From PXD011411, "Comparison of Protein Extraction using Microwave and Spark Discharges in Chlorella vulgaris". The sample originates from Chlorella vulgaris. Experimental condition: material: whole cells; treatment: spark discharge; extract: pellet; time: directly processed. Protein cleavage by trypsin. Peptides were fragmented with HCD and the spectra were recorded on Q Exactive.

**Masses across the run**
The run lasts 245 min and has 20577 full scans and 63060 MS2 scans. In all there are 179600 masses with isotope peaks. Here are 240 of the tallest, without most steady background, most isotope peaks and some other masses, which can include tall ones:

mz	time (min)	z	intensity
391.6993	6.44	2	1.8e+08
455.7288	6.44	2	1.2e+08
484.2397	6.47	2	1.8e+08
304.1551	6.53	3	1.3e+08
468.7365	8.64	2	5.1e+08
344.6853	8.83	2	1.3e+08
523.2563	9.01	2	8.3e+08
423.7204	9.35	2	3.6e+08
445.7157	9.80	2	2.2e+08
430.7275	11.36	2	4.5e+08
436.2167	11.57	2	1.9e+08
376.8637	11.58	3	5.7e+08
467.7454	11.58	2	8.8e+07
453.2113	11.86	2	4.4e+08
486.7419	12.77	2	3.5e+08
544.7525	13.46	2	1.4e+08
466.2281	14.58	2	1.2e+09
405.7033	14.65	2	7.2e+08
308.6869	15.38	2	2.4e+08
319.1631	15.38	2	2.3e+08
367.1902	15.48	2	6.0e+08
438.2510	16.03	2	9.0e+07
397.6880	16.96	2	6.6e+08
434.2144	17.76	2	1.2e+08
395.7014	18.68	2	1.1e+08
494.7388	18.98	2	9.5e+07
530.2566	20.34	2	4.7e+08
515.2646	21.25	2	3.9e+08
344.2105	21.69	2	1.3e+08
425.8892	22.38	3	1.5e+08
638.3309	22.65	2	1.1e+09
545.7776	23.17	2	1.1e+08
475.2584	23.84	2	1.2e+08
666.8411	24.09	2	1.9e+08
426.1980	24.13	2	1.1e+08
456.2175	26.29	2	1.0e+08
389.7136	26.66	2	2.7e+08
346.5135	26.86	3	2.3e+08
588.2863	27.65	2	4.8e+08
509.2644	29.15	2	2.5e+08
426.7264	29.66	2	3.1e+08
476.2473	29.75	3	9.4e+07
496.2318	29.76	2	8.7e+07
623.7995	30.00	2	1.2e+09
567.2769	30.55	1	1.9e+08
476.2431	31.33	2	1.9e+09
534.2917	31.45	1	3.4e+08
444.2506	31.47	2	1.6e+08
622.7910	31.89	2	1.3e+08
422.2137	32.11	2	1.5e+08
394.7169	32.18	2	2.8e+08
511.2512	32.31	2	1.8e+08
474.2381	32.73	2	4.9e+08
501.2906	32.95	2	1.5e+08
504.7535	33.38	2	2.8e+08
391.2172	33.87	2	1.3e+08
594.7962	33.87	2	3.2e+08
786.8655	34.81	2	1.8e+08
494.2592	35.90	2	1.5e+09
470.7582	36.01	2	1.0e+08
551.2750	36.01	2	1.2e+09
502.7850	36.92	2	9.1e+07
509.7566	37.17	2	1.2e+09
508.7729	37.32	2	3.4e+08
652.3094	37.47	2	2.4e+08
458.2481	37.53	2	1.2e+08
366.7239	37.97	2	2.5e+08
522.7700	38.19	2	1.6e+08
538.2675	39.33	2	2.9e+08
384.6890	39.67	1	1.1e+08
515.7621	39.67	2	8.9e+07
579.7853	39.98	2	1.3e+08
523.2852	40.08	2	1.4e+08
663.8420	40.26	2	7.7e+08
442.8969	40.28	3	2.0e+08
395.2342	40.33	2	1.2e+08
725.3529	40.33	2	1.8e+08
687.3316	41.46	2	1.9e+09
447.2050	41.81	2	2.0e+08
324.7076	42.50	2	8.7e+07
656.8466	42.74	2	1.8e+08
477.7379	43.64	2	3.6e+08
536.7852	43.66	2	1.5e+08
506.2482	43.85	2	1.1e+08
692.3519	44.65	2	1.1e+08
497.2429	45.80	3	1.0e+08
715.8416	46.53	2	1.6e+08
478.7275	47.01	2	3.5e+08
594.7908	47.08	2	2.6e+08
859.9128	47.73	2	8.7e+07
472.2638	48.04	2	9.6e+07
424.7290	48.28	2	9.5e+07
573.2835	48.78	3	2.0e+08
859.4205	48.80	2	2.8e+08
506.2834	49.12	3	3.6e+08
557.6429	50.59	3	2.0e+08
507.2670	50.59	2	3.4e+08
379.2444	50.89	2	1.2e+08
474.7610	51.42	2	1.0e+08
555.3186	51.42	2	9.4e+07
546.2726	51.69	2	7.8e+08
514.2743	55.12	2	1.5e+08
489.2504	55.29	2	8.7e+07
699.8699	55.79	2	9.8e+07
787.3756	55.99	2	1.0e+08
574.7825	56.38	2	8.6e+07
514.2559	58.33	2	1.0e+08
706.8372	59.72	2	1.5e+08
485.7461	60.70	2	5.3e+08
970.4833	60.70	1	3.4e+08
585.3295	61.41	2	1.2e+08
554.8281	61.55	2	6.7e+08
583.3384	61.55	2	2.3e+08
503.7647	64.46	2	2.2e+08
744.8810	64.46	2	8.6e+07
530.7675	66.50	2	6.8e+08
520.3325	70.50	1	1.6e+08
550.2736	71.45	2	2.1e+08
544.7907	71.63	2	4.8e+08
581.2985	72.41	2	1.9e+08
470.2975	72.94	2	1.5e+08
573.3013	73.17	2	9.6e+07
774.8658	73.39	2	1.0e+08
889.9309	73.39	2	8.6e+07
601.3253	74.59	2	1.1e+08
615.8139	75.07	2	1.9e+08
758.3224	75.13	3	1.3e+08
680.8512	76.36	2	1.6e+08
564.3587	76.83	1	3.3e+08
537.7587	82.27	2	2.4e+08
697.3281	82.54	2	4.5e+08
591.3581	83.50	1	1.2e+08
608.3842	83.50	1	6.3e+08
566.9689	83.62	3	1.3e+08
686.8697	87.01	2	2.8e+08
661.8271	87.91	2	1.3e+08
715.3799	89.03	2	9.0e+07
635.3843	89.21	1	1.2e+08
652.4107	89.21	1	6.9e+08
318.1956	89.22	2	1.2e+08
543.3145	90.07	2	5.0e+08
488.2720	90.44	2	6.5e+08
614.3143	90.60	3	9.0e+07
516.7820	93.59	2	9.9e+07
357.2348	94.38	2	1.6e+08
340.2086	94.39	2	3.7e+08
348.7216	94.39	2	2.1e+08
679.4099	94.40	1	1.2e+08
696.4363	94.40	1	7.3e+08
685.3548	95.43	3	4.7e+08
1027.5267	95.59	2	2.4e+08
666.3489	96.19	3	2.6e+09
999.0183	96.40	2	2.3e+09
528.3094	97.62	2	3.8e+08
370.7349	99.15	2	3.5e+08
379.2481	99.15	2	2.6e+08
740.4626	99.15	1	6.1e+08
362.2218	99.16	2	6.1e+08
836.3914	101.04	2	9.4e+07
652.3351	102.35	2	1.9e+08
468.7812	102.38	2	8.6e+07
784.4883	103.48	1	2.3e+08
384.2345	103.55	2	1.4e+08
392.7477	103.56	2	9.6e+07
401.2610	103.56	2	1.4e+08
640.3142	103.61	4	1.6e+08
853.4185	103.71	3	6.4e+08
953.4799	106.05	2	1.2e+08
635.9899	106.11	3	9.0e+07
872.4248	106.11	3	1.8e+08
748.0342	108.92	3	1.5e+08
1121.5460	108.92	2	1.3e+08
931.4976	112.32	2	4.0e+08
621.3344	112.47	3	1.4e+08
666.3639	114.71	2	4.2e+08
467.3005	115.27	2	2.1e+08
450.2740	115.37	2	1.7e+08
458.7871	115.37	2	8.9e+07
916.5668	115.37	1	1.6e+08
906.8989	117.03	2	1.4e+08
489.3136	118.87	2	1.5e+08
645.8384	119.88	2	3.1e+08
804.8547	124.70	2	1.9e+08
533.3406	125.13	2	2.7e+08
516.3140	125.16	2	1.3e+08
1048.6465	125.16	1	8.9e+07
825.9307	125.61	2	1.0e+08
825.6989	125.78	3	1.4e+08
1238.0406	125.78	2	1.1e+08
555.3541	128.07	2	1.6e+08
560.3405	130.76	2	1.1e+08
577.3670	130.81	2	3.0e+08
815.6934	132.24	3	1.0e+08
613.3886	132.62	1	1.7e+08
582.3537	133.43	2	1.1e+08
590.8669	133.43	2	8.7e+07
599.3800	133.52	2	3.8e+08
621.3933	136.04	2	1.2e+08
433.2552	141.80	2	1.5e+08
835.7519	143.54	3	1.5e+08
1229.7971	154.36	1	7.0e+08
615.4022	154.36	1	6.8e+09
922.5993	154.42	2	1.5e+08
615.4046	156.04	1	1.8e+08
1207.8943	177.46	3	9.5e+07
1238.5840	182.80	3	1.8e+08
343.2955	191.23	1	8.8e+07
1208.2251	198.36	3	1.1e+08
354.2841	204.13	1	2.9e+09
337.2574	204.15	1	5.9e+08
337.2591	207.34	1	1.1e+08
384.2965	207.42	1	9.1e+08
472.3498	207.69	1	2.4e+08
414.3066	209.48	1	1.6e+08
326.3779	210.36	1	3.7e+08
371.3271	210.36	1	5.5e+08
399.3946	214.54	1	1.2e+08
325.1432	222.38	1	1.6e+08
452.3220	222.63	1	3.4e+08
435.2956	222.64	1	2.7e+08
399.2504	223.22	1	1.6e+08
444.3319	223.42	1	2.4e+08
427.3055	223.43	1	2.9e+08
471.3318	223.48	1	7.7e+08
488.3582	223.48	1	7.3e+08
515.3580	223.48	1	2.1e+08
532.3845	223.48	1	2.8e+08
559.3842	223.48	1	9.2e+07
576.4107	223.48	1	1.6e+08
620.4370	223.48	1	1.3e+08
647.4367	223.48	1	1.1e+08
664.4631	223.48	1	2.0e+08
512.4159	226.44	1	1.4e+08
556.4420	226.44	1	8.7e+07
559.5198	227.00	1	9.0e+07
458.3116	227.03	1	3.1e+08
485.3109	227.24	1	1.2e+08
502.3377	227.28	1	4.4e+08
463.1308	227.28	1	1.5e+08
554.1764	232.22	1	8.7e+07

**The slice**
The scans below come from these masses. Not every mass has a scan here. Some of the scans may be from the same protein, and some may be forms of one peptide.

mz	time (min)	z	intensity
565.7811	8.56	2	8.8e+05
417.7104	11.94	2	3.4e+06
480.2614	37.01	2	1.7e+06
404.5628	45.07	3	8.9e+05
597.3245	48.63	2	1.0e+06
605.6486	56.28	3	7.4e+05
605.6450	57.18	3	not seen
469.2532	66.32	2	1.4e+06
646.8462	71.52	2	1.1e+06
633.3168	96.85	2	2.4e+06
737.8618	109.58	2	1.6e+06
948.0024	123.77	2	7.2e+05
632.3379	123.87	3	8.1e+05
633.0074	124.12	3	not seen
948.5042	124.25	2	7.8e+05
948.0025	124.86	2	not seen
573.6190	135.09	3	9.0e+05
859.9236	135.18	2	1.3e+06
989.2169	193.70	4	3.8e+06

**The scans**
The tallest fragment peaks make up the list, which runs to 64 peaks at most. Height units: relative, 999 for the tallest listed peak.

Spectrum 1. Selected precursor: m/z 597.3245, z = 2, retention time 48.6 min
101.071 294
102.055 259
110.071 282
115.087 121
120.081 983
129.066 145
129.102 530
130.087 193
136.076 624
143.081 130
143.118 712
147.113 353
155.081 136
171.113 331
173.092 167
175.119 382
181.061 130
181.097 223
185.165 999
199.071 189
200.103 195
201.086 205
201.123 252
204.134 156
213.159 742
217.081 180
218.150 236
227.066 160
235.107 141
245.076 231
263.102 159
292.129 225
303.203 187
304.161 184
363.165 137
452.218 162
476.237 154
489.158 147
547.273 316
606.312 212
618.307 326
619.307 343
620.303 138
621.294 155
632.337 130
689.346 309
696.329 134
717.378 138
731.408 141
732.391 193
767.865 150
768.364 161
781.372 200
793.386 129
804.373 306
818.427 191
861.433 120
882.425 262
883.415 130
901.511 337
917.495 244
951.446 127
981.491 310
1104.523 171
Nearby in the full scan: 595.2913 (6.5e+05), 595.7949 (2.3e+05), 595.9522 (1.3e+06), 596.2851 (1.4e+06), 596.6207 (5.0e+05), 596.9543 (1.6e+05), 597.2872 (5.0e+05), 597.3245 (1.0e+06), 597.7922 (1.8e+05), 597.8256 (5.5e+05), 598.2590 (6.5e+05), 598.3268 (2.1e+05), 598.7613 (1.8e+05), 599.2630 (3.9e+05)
Marked peaks: imm E 102.055, y1-H2O 129.102, y1-NH3 130.087, y1 147.113, a2 185.165, b2 213.159, y3-H2O 363.165, y4 452.218, y7-CH4SO 717.378, y7 781.372, y8-CH4SO 818.427, y8 882.425, y9-CH4SO 917.495, y9 981.491
Likeliest peptide: IVVTSEIAM(ox)SK (prob. 0.99)
Likely also present: EDFDAAAEEAK/2 at m/z 598.26, with y2 218.150, b2 245.076, y4 476.237, y5 547.273, y6 618.307, y7 689.346, y8 804.373, y9 951.446

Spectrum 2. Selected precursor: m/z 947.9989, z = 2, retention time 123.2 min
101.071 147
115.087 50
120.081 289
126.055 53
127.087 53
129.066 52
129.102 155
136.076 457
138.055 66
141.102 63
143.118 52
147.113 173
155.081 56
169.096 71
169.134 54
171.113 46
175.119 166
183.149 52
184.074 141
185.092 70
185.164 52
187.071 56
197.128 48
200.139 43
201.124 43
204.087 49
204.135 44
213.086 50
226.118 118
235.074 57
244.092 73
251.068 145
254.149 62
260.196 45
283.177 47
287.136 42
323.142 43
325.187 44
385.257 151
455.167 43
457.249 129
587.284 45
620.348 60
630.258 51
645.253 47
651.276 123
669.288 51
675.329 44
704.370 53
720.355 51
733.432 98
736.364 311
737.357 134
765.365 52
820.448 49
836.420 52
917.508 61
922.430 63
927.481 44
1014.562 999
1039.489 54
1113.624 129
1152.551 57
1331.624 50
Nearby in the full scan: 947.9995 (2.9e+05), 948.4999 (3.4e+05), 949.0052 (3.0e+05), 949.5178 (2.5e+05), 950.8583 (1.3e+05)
Marked peaks: imm F 120.081, y1-H2O 129.102, imm Y 136.076, y1 147.113, PAG internal 226.118, b2 235.074, b4 455.167, b6-H2O 651.276, b6 669.288, y7 733.432, y8 820.448, y9 917.508, y10 1014.562, y11 1113.624
Likeliest peptide: SM(ox)GYTLLVPPSPAGLTFK (prob. 0.90)

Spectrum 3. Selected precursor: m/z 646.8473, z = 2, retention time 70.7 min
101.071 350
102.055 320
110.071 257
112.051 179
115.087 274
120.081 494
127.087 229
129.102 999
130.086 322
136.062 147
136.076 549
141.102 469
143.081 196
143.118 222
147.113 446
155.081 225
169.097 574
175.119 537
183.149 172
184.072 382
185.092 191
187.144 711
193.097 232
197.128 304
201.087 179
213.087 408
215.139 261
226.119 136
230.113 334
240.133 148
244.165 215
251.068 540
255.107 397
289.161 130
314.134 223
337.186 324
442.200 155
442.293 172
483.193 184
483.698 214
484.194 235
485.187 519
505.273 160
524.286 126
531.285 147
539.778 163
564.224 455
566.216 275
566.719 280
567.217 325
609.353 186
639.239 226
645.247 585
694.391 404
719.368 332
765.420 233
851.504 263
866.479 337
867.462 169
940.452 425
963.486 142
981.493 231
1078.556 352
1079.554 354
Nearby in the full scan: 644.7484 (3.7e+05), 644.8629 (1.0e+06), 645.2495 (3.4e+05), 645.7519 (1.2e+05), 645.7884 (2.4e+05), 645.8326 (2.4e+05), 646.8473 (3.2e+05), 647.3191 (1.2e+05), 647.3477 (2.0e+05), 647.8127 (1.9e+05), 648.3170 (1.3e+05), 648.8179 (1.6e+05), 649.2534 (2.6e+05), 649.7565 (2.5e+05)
Marked peaks: imm Y 136.076, y1 175.119, a2 187.144, b2-H2O 197.128, b2 215.139, TAG internal 230.113, PDT internal 314.134, y4 524.286, y10++ 539.778, y6 694.391, y7 765.420, y8 866.479, y9-H2O 963.486, y9 981.493, y10 1078.556, y10 isotope 1079.554
Likeliest peptide: TLPDTAGIVYSR (prob. 0.99)

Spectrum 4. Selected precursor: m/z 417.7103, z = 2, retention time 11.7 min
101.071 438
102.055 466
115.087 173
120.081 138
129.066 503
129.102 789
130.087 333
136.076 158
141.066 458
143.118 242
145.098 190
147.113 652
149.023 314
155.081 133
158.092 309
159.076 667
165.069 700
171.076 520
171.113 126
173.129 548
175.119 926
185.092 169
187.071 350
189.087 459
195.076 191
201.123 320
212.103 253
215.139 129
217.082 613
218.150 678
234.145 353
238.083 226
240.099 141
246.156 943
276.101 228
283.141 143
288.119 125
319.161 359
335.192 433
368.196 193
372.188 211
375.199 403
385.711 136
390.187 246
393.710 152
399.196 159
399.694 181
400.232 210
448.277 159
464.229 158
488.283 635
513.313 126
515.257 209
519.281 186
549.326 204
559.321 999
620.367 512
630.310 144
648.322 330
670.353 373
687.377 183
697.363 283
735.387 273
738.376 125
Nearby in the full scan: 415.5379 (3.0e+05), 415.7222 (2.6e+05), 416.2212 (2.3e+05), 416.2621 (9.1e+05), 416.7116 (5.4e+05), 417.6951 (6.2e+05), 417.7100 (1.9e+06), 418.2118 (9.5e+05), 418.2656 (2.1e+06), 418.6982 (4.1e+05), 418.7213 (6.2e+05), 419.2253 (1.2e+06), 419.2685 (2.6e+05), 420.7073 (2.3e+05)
Marked peaks: imm Q 101.071, imm E 102.055, y1-NH3 158.092, y1 175.119, b2-CH4SO 212.103, y2 246.156, b2 276.101, b3-CH4SO 283.141, y3 375.199, prec-CH4SO++ 385.711, y4 488.283, y5 559.321, y6-NH3 670.353, y6 687.377
Likeliest peptide: M(ox)QALEAR (prob. 0.99)

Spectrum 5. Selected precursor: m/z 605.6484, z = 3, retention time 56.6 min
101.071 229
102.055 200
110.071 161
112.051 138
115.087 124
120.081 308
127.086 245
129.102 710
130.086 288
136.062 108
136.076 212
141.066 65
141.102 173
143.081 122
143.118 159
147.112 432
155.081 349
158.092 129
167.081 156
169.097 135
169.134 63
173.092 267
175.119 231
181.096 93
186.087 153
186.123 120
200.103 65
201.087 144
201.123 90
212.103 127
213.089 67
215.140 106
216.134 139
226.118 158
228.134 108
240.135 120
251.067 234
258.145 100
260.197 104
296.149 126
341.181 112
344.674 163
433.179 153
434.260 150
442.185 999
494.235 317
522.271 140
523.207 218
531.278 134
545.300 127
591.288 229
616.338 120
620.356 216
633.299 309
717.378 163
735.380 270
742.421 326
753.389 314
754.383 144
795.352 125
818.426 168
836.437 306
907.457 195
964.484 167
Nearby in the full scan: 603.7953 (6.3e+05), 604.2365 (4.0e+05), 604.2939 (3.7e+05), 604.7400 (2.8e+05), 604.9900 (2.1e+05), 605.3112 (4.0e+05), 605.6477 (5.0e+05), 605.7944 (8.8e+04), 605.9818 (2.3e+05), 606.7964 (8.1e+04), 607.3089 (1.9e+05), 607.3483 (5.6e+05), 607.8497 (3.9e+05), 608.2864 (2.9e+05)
Marked peaks: y1-H2O 129.102, y1-NH3 130.086, y1 147.112, b2-NH3 169.097, b2 186.123, GPG internal 212.103, PGA internal 226.118, y2 260.197, y4 434.260, y11-H2O++ 522.271, y11++ 531.278, y6 620.356, y7-H2O 717.378, y7 735.380, b9 753.389, y8-H2O 818.426, y8 836.437, b11 907.457, y10 964.484
Likeliest peptide: KGPPGTGTGPGATDSVSSLK isolated at M+1 (prob. 0.99)

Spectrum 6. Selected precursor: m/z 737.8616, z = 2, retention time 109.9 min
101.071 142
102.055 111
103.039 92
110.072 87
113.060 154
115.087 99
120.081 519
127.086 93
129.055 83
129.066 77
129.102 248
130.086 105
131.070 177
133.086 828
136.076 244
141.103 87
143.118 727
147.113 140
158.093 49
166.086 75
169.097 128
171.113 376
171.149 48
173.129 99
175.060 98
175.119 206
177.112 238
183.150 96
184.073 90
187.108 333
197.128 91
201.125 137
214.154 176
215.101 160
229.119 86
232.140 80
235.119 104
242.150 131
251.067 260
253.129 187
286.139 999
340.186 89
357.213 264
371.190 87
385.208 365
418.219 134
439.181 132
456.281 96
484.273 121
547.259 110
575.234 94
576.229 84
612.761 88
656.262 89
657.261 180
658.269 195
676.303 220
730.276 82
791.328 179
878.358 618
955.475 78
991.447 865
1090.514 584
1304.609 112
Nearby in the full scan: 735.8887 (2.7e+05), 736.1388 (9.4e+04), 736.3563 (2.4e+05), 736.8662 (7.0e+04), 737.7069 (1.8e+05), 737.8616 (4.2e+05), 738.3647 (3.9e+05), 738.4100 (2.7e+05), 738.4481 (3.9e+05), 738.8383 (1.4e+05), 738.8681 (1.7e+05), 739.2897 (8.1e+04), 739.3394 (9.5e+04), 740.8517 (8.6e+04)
Marked peaks: imm E 102.055, a2 143.118, y1-NH3 158.093, b2 171.113, LS-CO internal 173.129, y1 175.119, DV-CO internal 187.108, LS internal 201.125, DV internal 215.101, LD internal 229.119, y2 232.140, b3 286.139, a4 357.213, b4 385.208, y3 418.219, a5 456.281, b5 484.273, y4 547.259, y5 676.303, y6 791.328, y7 878.358, y8 991.447, y9 1090.514, y11 1304.609
Likeliest peptide: GLDVVLSDEEWGR (prob. 0.99)

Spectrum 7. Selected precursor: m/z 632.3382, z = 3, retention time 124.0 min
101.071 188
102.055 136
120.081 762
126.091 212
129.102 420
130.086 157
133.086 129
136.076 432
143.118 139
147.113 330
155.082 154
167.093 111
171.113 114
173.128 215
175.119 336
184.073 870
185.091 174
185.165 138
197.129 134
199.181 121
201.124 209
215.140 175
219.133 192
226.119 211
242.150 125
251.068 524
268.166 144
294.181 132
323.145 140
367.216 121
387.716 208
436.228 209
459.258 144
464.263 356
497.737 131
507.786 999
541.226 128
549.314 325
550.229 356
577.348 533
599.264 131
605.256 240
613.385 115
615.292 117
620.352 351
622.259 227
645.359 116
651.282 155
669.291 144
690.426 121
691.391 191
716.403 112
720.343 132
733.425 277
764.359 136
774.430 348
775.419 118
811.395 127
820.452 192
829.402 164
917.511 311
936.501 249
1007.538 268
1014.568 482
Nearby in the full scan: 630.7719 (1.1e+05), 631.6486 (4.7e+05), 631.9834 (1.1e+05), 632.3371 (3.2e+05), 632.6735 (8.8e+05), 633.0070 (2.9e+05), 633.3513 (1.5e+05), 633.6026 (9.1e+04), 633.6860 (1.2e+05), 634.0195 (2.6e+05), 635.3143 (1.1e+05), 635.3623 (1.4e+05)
The same neutral mass as scan 2, at another charge. The peaks in common include scan 2's b6, y1, y7, y8, y9 and y10.
Marked peaks: imm F 120.081, y1-H2O 129.102, y1-NH3 130.086, imm Y 136.076, y1 147.113, PAG internal 226.119, AGL internal 242.150, y2 294.181, y7++ 367.216, y9++ 459.258, y10++ 507.786, b6-H2O 651.282, b6 669.291, y7-NH3 716.403, y7 733.425, b7-H2O 764.359, y8 820.452, y9 917.511, y10 1014.568
Likeliest peptide: SM(ox)GYTLLVPPSPAGLTFK (prob. 0.90)

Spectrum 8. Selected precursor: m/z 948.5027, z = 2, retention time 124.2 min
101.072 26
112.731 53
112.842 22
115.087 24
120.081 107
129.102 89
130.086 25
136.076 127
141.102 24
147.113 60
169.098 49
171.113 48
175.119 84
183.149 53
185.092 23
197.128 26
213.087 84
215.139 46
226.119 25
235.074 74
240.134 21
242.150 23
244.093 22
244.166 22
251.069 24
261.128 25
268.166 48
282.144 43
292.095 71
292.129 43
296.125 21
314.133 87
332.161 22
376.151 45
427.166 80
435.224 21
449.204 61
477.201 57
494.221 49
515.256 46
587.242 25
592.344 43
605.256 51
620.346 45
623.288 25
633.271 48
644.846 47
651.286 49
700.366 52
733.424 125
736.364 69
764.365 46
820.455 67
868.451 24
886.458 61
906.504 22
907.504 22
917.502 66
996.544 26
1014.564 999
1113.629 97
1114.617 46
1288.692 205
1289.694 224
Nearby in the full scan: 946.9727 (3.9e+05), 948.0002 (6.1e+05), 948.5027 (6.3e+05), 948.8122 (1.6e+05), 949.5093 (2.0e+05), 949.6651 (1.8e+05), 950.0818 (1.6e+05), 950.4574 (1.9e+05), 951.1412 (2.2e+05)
Marked peaks: imm F 120.081, y1-H2O 129.102, y1-NH3 130.086, imm Y 136.076, PA-CO internal 141.102, y1 147.113, PA internal 169.098, GL internal 171.113, PS internal 185.092, VP internal 197.128, TL internal 215.139, PAG internal 226.119, b2 235.074, AGL internal 242.150, PPS internal 282.144, b3 292.095, GYTL internal 435.224, b6-H2O 651.286, y7 733.424, b7-H2O 764.365, y8 820.455, y9 917.502, y10-H2O 996.544, y10 1014.564, y11 1113.629
Likeliest peptide: SM(ox)GYTLLVPPSPAGLTFK isolated at M+1 (prob. 0.90)

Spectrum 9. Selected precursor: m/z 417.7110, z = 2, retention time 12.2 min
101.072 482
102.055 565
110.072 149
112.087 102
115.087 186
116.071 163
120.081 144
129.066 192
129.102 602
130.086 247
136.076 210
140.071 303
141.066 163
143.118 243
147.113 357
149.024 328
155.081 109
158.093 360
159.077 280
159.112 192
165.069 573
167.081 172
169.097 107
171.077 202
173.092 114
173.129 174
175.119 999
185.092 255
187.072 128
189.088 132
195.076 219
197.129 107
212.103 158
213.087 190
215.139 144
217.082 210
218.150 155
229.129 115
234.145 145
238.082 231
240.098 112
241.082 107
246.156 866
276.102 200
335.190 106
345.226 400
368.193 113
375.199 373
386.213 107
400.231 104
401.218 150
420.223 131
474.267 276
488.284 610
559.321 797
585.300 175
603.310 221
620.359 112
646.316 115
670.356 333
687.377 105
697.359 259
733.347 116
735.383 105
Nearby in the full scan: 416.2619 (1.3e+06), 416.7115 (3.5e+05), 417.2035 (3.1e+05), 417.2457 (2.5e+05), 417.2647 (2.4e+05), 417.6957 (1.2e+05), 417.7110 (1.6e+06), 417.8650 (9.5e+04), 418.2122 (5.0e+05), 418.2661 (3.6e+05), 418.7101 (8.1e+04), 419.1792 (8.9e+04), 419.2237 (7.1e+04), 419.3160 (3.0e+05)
The same precursor as scan 4. The peaks in common include scan 4's b2, y1, y2, y3, y4, y5 and y6.
Marked peaks: imm Q 101.072, imm E 102.055, imm R-NH3 112.087, y1-NH3 158.093, y1 175.119, b2-CH4SO 212.103, y2-NH3 229.129, y2 246.156, b2 276.102, y6-H2O++ 335.190, y3 375.199, y4 488.284, y5 559.321, y6-NH3 670.356, y6 687.377
Likeliest peptide: M(ox)QALEAR (prob. 0.99)

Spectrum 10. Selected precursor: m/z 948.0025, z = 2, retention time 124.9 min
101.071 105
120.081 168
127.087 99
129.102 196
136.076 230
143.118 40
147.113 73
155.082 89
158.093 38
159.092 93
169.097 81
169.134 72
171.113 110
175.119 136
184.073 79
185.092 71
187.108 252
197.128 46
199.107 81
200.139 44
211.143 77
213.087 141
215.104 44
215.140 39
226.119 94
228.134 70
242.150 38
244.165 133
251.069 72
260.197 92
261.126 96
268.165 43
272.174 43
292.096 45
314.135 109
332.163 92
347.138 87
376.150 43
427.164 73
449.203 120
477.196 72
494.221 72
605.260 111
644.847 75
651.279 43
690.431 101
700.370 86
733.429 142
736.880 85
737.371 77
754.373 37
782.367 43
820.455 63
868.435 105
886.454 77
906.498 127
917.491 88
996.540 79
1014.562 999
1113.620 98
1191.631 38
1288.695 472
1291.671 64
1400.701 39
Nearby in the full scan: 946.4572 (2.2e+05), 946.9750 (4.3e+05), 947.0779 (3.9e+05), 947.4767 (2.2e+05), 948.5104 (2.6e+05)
Same neutral mass as scan 7, at another charge. The peaks in common include scan 7's y1, y7, y8 and y10.
Marked peaks: imm F 120.081, y1-H2O 129.102, imm Y 136.076, y1 147.113, PAG internal 226.119, AGL internal 242.150, b3 292.096, b6-H2O 651.279, y7 733.429, b7 782.367, y8 820.455, y10-H2O 996.540, y10 1014.562, y11 1113.620
Likeliest peptide: SM(ox)GYTLLVPPSPAGLTFK (prob. 0.75)

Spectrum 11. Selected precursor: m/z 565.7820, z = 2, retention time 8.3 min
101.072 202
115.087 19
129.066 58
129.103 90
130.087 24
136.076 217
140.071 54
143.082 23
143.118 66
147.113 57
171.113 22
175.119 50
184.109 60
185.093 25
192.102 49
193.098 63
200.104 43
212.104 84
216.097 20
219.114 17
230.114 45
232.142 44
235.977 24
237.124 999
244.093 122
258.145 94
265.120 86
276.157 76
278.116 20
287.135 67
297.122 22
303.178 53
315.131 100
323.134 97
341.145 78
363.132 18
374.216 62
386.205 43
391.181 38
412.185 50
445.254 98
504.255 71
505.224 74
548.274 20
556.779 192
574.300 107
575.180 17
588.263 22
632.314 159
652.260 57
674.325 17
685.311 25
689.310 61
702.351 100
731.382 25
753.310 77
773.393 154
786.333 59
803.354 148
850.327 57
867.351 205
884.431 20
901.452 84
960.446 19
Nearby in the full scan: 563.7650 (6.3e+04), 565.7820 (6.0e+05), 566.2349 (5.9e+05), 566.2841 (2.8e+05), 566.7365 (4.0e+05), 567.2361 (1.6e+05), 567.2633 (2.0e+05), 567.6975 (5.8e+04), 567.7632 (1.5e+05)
Marked peaks: a1 101.072, y1 175.119, AAG internal 200.104, b2-H2O 212.104, b2 230.114, y2 232.142, y3 303.178, b3-NH3 341.145, y4 374.216, b4-NH3 412.185, y5 445.254, prec-H2O++ 556.779, y6 574.300, y7 702.351, y8 773.393, y9-NH3 884.431, y9 901.452
Likeliest peptide: QTQAQEAAAGR (prob. 0.99)
Likely also present: TYNTM(ox)NDEK/2 at m/z 566.23, with y1 147.113, b2 265.120, y2 276.157, y3 391.181, y4 505.224, y5 652.260, y6 753.310, y7 867.351

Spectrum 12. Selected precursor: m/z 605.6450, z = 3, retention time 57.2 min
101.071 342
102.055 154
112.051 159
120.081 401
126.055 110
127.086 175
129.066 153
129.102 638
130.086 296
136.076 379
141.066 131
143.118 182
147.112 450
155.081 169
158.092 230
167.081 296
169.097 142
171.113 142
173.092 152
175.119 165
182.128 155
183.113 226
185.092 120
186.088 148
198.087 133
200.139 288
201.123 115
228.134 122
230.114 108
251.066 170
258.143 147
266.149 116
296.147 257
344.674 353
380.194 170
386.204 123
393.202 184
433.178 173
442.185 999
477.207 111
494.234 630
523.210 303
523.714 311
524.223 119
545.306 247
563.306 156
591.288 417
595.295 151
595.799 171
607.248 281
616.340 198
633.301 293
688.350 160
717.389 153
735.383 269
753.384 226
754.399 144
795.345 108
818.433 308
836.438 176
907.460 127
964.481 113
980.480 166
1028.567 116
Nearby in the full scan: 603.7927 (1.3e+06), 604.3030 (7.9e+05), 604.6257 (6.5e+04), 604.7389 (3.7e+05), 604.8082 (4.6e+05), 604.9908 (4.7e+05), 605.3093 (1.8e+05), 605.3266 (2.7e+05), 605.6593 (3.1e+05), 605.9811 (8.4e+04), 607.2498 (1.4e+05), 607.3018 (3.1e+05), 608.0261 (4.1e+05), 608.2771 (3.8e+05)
Marked peaks: y1-H2O 129.102, y1-NH3 130.086, y1 147.112, b2-NH3 169.097, b3-NH3 266.149, y7 735.383, b9 753.384, y8 836.438, b11 907.460, y10 964.481
Likeliest peptide: KGPPGTGTGPGATDSVSSLK isolated at M+1 (prob. 0.85)

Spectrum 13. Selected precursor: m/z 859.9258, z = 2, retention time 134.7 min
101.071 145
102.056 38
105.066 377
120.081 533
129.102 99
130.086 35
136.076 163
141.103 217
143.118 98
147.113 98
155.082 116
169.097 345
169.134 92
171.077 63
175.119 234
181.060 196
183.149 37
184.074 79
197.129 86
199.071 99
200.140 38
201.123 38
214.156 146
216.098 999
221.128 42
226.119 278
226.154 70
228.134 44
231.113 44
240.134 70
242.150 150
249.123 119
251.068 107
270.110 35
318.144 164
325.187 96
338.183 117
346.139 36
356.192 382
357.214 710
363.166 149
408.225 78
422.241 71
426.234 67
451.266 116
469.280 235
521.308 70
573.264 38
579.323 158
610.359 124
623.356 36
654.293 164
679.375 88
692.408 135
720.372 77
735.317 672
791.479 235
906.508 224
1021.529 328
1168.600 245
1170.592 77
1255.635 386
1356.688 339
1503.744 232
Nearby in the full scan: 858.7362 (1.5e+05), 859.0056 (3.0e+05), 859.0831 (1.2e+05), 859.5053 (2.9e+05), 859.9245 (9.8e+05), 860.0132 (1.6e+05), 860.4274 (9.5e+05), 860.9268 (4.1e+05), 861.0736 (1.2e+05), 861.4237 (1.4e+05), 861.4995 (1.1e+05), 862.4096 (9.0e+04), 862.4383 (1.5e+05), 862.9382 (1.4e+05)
Marked peaks: imm Q 101.071, imm F 120.081, imm Y 136.076, y1 175.119, b2-NH3 199.071, LQ-CO internal 214.156, b2 216.098, FT-CO internal 221.128, FT-H2O internal 231.113, LQ internal 242.150, FT internal 249.123, y2 338.183, b3-NH3 346.139, b3 363.166, y3 451.266, y4 579.323, y5 692.408, y6 791.479, y7 906.508, y8 1021.529, y9 1168.600, y10 1255.635, y11 1356.688, y12 1503.744
Likeliest peptide: SQFTSFDDVLQLYR (prob. 0.99)

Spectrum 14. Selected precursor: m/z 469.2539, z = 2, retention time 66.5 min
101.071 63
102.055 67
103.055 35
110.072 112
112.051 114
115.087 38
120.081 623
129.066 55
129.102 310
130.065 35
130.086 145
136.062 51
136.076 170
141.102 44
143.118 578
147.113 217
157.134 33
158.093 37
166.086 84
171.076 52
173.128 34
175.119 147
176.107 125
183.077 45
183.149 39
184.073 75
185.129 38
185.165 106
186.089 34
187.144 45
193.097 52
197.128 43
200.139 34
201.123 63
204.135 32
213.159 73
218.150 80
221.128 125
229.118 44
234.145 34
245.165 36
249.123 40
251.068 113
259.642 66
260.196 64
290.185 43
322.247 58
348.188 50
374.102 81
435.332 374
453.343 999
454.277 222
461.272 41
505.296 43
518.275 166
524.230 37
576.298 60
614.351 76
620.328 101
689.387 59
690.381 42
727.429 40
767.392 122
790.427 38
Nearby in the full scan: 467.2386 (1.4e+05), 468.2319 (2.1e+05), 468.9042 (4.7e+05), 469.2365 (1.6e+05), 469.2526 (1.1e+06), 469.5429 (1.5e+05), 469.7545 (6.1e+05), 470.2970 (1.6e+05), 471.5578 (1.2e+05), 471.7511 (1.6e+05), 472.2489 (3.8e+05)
Marked peaks: imm F 120.081, y1-H2O 129.102, y1-NH3 130.086, y1 147.113, a2 221.128, y2 234.145, b2 249.123, y3 348.188, y4 461.272, y5 576.298, y6 689.387, y7 790.427
Likeliest peptide: FTLDINSK (prob. 0.99)

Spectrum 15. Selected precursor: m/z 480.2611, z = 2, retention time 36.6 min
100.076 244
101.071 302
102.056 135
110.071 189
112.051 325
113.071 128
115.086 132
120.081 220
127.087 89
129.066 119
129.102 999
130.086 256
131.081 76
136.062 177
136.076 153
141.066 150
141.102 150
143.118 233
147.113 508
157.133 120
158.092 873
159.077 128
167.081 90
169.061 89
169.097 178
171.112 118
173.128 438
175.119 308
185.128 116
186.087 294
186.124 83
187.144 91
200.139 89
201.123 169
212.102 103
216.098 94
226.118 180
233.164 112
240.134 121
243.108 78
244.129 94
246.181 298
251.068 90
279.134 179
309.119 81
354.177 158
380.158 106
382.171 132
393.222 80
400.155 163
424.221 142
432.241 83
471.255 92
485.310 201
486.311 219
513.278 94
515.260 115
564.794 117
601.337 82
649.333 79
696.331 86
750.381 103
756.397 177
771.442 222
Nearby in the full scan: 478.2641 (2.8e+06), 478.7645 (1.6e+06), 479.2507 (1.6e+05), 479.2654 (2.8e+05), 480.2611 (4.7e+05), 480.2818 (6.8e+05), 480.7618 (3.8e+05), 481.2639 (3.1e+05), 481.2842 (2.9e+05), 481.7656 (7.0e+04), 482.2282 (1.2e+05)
Marked peaks: y1-H2O 129.102, y1-NH3 130.086, a1 131.081, y1 147.113, b1 159.077, b2 216.098, y2 246.181, prec-H2O++ 471.255, b7-H2O 696.331
Likeliest peptide: (cam)-TGVLGDNVK (prob. 0.20); else TGVLGD(cam)NVK (prob. 0.05)

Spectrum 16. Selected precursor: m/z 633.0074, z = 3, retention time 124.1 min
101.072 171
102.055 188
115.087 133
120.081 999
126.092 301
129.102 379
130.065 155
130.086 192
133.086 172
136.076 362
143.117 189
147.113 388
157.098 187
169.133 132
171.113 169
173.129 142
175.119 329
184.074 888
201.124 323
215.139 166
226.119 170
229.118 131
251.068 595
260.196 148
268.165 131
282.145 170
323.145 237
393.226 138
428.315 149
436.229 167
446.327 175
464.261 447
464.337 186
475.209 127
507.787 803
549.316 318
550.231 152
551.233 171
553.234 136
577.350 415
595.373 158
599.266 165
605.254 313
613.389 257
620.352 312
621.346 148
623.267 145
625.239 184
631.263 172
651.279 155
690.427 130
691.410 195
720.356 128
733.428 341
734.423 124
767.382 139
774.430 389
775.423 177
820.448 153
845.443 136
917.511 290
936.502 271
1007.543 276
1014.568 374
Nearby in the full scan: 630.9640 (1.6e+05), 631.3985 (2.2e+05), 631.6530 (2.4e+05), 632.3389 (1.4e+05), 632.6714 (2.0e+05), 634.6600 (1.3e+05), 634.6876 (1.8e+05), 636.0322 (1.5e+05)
Marked peaks: imm F 120.081, y1-H2O 129.102, y1-NH3 130.086, imm Y 136.076, y1 147.113, PAG internal 226.119, PPS internal 282.145, y10++ 507.787, b6-H2O 651.279, y7 733.428, y8 820.448, y9 917.511, y10 1014.568
Likeliest peptide: SM(ox)GYTLLVPPSPAGLTFK isolated at M+2 (prob. 0.85)

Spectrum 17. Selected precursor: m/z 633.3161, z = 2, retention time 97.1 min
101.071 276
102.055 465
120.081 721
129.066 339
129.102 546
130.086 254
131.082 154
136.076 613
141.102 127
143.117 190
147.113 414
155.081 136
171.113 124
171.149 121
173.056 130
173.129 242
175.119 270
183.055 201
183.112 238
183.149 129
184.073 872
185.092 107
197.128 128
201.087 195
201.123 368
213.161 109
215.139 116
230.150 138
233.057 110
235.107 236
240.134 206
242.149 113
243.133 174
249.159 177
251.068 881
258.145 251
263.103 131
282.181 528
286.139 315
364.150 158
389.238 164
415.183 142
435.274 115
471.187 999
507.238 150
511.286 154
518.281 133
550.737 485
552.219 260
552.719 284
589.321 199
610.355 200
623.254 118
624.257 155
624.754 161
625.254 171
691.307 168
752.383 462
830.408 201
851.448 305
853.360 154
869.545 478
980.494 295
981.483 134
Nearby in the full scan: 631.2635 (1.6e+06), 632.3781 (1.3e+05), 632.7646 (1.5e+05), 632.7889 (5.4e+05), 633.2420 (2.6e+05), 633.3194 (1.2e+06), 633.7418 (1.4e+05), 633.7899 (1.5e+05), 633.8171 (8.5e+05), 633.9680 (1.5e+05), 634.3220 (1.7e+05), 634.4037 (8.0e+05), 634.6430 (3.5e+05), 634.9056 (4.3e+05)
Marked peaks: imm E 102.055, y1-H2O 129.102, y1-NH3 130.086, imm Y 136.076, y1 147.113, b2 173.056, a3 258.145, b3 286.139, YAE internal 364.150, y3 389.238, b4 415.183, y4 518.281, y5 589.321, y6 752.383, y7 851.448, y8 980.494
Likeliest peptide: DGLEVYAELEK (prob. 0.99)

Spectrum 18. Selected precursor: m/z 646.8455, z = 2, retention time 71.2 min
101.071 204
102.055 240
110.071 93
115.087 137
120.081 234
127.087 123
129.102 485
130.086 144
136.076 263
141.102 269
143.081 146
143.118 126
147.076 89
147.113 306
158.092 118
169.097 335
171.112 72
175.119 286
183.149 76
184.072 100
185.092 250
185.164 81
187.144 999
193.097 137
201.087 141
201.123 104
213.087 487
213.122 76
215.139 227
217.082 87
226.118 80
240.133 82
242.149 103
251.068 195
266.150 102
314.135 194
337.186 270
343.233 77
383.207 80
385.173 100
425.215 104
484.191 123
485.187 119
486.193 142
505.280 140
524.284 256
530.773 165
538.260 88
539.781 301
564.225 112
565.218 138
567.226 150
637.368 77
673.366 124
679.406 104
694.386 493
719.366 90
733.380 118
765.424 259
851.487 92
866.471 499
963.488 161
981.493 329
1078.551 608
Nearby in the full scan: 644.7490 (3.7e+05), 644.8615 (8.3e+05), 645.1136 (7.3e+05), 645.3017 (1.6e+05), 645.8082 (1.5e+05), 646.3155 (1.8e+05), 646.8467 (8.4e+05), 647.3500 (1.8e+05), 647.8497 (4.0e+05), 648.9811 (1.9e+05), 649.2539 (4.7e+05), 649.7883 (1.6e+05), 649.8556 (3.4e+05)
The same precursor as scan 3. Shared peaks include scan 3's y1, y4, y6, y7, y8, y9, y10 and y10++.
Marked peaks: imm Y 136.076, GI-CO internal 143.118, y1-NH3 158.092, GI internal 171.112, y1 175.119, PD-CO internal 185.092, a2 187.144, PD internal 213.087, b2 215.139, DT internal 217.082, AGI internal 242.149, PDT internal 314.135, PDTA internal 385.173, y3 425.215, y4 524.284, y10-H2O++ 530.773, y10++ 539.781, y5 637.368, y6 694.386, y7 765.424, y8 866.471, y9-H2O 963.488, y9 981.493, y10 1078.551
Likeliest peptide: TLPDTAGIVYSR (prob. 0.99)

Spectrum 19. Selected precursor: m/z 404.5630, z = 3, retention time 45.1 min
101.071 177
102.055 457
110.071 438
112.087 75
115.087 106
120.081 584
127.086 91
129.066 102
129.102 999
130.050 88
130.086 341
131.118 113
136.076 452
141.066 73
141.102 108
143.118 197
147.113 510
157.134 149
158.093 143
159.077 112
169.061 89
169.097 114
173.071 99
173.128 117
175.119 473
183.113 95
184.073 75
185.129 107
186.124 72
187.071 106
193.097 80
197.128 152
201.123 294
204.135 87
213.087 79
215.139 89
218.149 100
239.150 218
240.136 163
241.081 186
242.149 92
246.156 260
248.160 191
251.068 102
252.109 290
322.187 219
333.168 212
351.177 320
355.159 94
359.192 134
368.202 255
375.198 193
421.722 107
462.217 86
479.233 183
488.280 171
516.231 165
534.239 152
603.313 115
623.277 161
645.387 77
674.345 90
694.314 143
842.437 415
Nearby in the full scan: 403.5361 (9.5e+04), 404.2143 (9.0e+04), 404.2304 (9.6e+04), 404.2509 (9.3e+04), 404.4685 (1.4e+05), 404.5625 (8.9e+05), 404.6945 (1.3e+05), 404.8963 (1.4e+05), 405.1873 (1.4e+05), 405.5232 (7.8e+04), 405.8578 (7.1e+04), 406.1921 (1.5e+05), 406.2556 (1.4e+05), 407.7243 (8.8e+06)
Marked peaks: imm Q 101.071, imm E 102.055, imm R-NH3 112.087, y1-NH3 158.093, y1 175.119, b2 242.149, y2 246.156, y3 375.198, y8++ 421.722, y4 488.280, y5 603.313, y6 674.345, y8 842.437
Likeliest peptide: LQKPAADLEAR (prob. 0.99)

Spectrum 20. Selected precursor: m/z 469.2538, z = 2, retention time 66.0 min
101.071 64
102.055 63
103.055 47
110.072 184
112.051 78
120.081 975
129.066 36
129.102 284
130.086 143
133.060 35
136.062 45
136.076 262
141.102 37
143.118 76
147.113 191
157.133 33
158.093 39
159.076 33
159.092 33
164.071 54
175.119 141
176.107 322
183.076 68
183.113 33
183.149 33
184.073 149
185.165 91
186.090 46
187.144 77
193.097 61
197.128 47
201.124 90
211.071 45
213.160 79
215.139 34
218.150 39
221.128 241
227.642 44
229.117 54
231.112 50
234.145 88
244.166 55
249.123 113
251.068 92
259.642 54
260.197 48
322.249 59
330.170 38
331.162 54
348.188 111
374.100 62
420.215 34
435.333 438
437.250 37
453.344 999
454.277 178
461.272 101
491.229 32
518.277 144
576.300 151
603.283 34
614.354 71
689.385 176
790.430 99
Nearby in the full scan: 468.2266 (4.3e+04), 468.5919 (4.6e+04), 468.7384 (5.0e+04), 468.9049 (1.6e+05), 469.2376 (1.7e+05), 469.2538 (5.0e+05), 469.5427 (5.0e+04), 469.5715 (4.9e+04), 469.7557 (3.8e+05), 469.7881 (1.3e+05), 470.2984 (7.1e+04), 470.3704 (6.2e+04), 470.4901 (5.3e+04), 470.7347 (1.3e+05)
Same precursor as scan 14. Shared peaks include that scan's b2, y1, y2, y3, y4, y5, y6 and y7.
Marked peaks: imm F 120.081, y1-H2O 129.102, y1-NH3 130.086, y1 147.113, a2 221.128, b2-H2O 231.112, y2 234.145, b2 249.123, y3-NH3 331.162, y3 348.188, y4 461.272, y5 576.300, y6 689.385, y7 790.430
Likeliest peptide: FTLDINSK (prob. 0.99)

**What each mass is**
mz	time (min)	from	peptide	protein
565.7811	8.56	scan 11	QTQAQEAAAGR	Lipoxygenase (A0A9D4TMF6)
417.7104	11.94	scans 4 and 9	M(ox)QALEAR	Lipoxygenase (A0A9D4TMF6)
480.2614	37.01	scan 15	(cam)-TGVLGDNVK (only a guess)	Large ribosomal subunit protein eL22 (A0A9D4TQA7), if the peptide is right
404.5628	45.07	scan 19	LQKPAADLEAR	Lipoxygenase (A0A9D4TMF6)
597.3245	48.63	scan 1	IVVTSEIAM(ox)SK	Large ribosomal subunit protein eL22 (A0A9D4TQA7)
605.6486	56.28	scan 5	KGPPGTGTGPGATDSVSSLK isolated at M+1	Lipoxygenase (A0A9D4TMF6)
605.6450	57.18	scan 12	KGPPGTGTGPGATDSVSSLK isolated at M+1	Lipoxygenase (A0A9D4TMF6)
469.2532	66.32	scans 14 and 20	FTLDINSK	Lipoxygenase (A0A9D4TMF6)
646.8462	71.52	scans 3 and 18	TLPDTAGIVYSR	Lipoxygenase (A0A9D4TMF6)
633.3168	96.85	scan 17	DGLEVYAELEK	Lipoxygenase (A0A9D4TMF6)
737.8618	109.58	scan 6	GLDVVLSDEEWGR	Lipoxygenase (A0A9D4TMF6)
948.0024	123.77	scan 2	SM(ox)GYTLLVPPSPAGLTFK	Lipoxygenase (A0A9D4TMF6)
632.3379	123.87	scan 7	SM(ox)GYTLLVPPSPAGLTFK	Lipoxygenase (A0A9D4TMF6)
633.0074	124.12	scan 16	SM(ox)GYTLLVPPSPAGLTFK isolated at M+2	Lipoxygenase (A0A9D4TMF6)
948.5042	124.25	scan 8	SM(ox)GYTLLVPPSPAGLTFK isolated at M+1	Lipoxygenase (A0A9D4TMF6)
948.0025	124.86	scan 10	SM(ox)GYTLLVPPSPAGLTFK (uncertain)	Lipoxygenase (A0A9D4TMF6), if the peptide is right
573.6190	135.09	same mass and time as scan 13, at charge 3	SQFTSFDDVLQLYR	Lipoxygenase (A0A9D4TMF6)
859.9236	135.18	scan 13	SQFTSFDDVLQLYR	Lipoxygenase (A0A9D4TMF6)
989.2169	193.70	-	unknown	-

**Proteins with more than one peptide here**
- Scans 2, 3, 4, 5, 6, 7, 8, 9, 11, 12, 13, 14, 16, 17, 18, 19 and 20: 10 peptides of Lipoxygenase (D9Q98_005627, A0A9D4TMF6). These scans cover residues 286-319, 379-391, 503-525, 593-600, 637-647, 666-676, 858-864 and 884-901 of its 909 residues. Scan 10 may belong here too.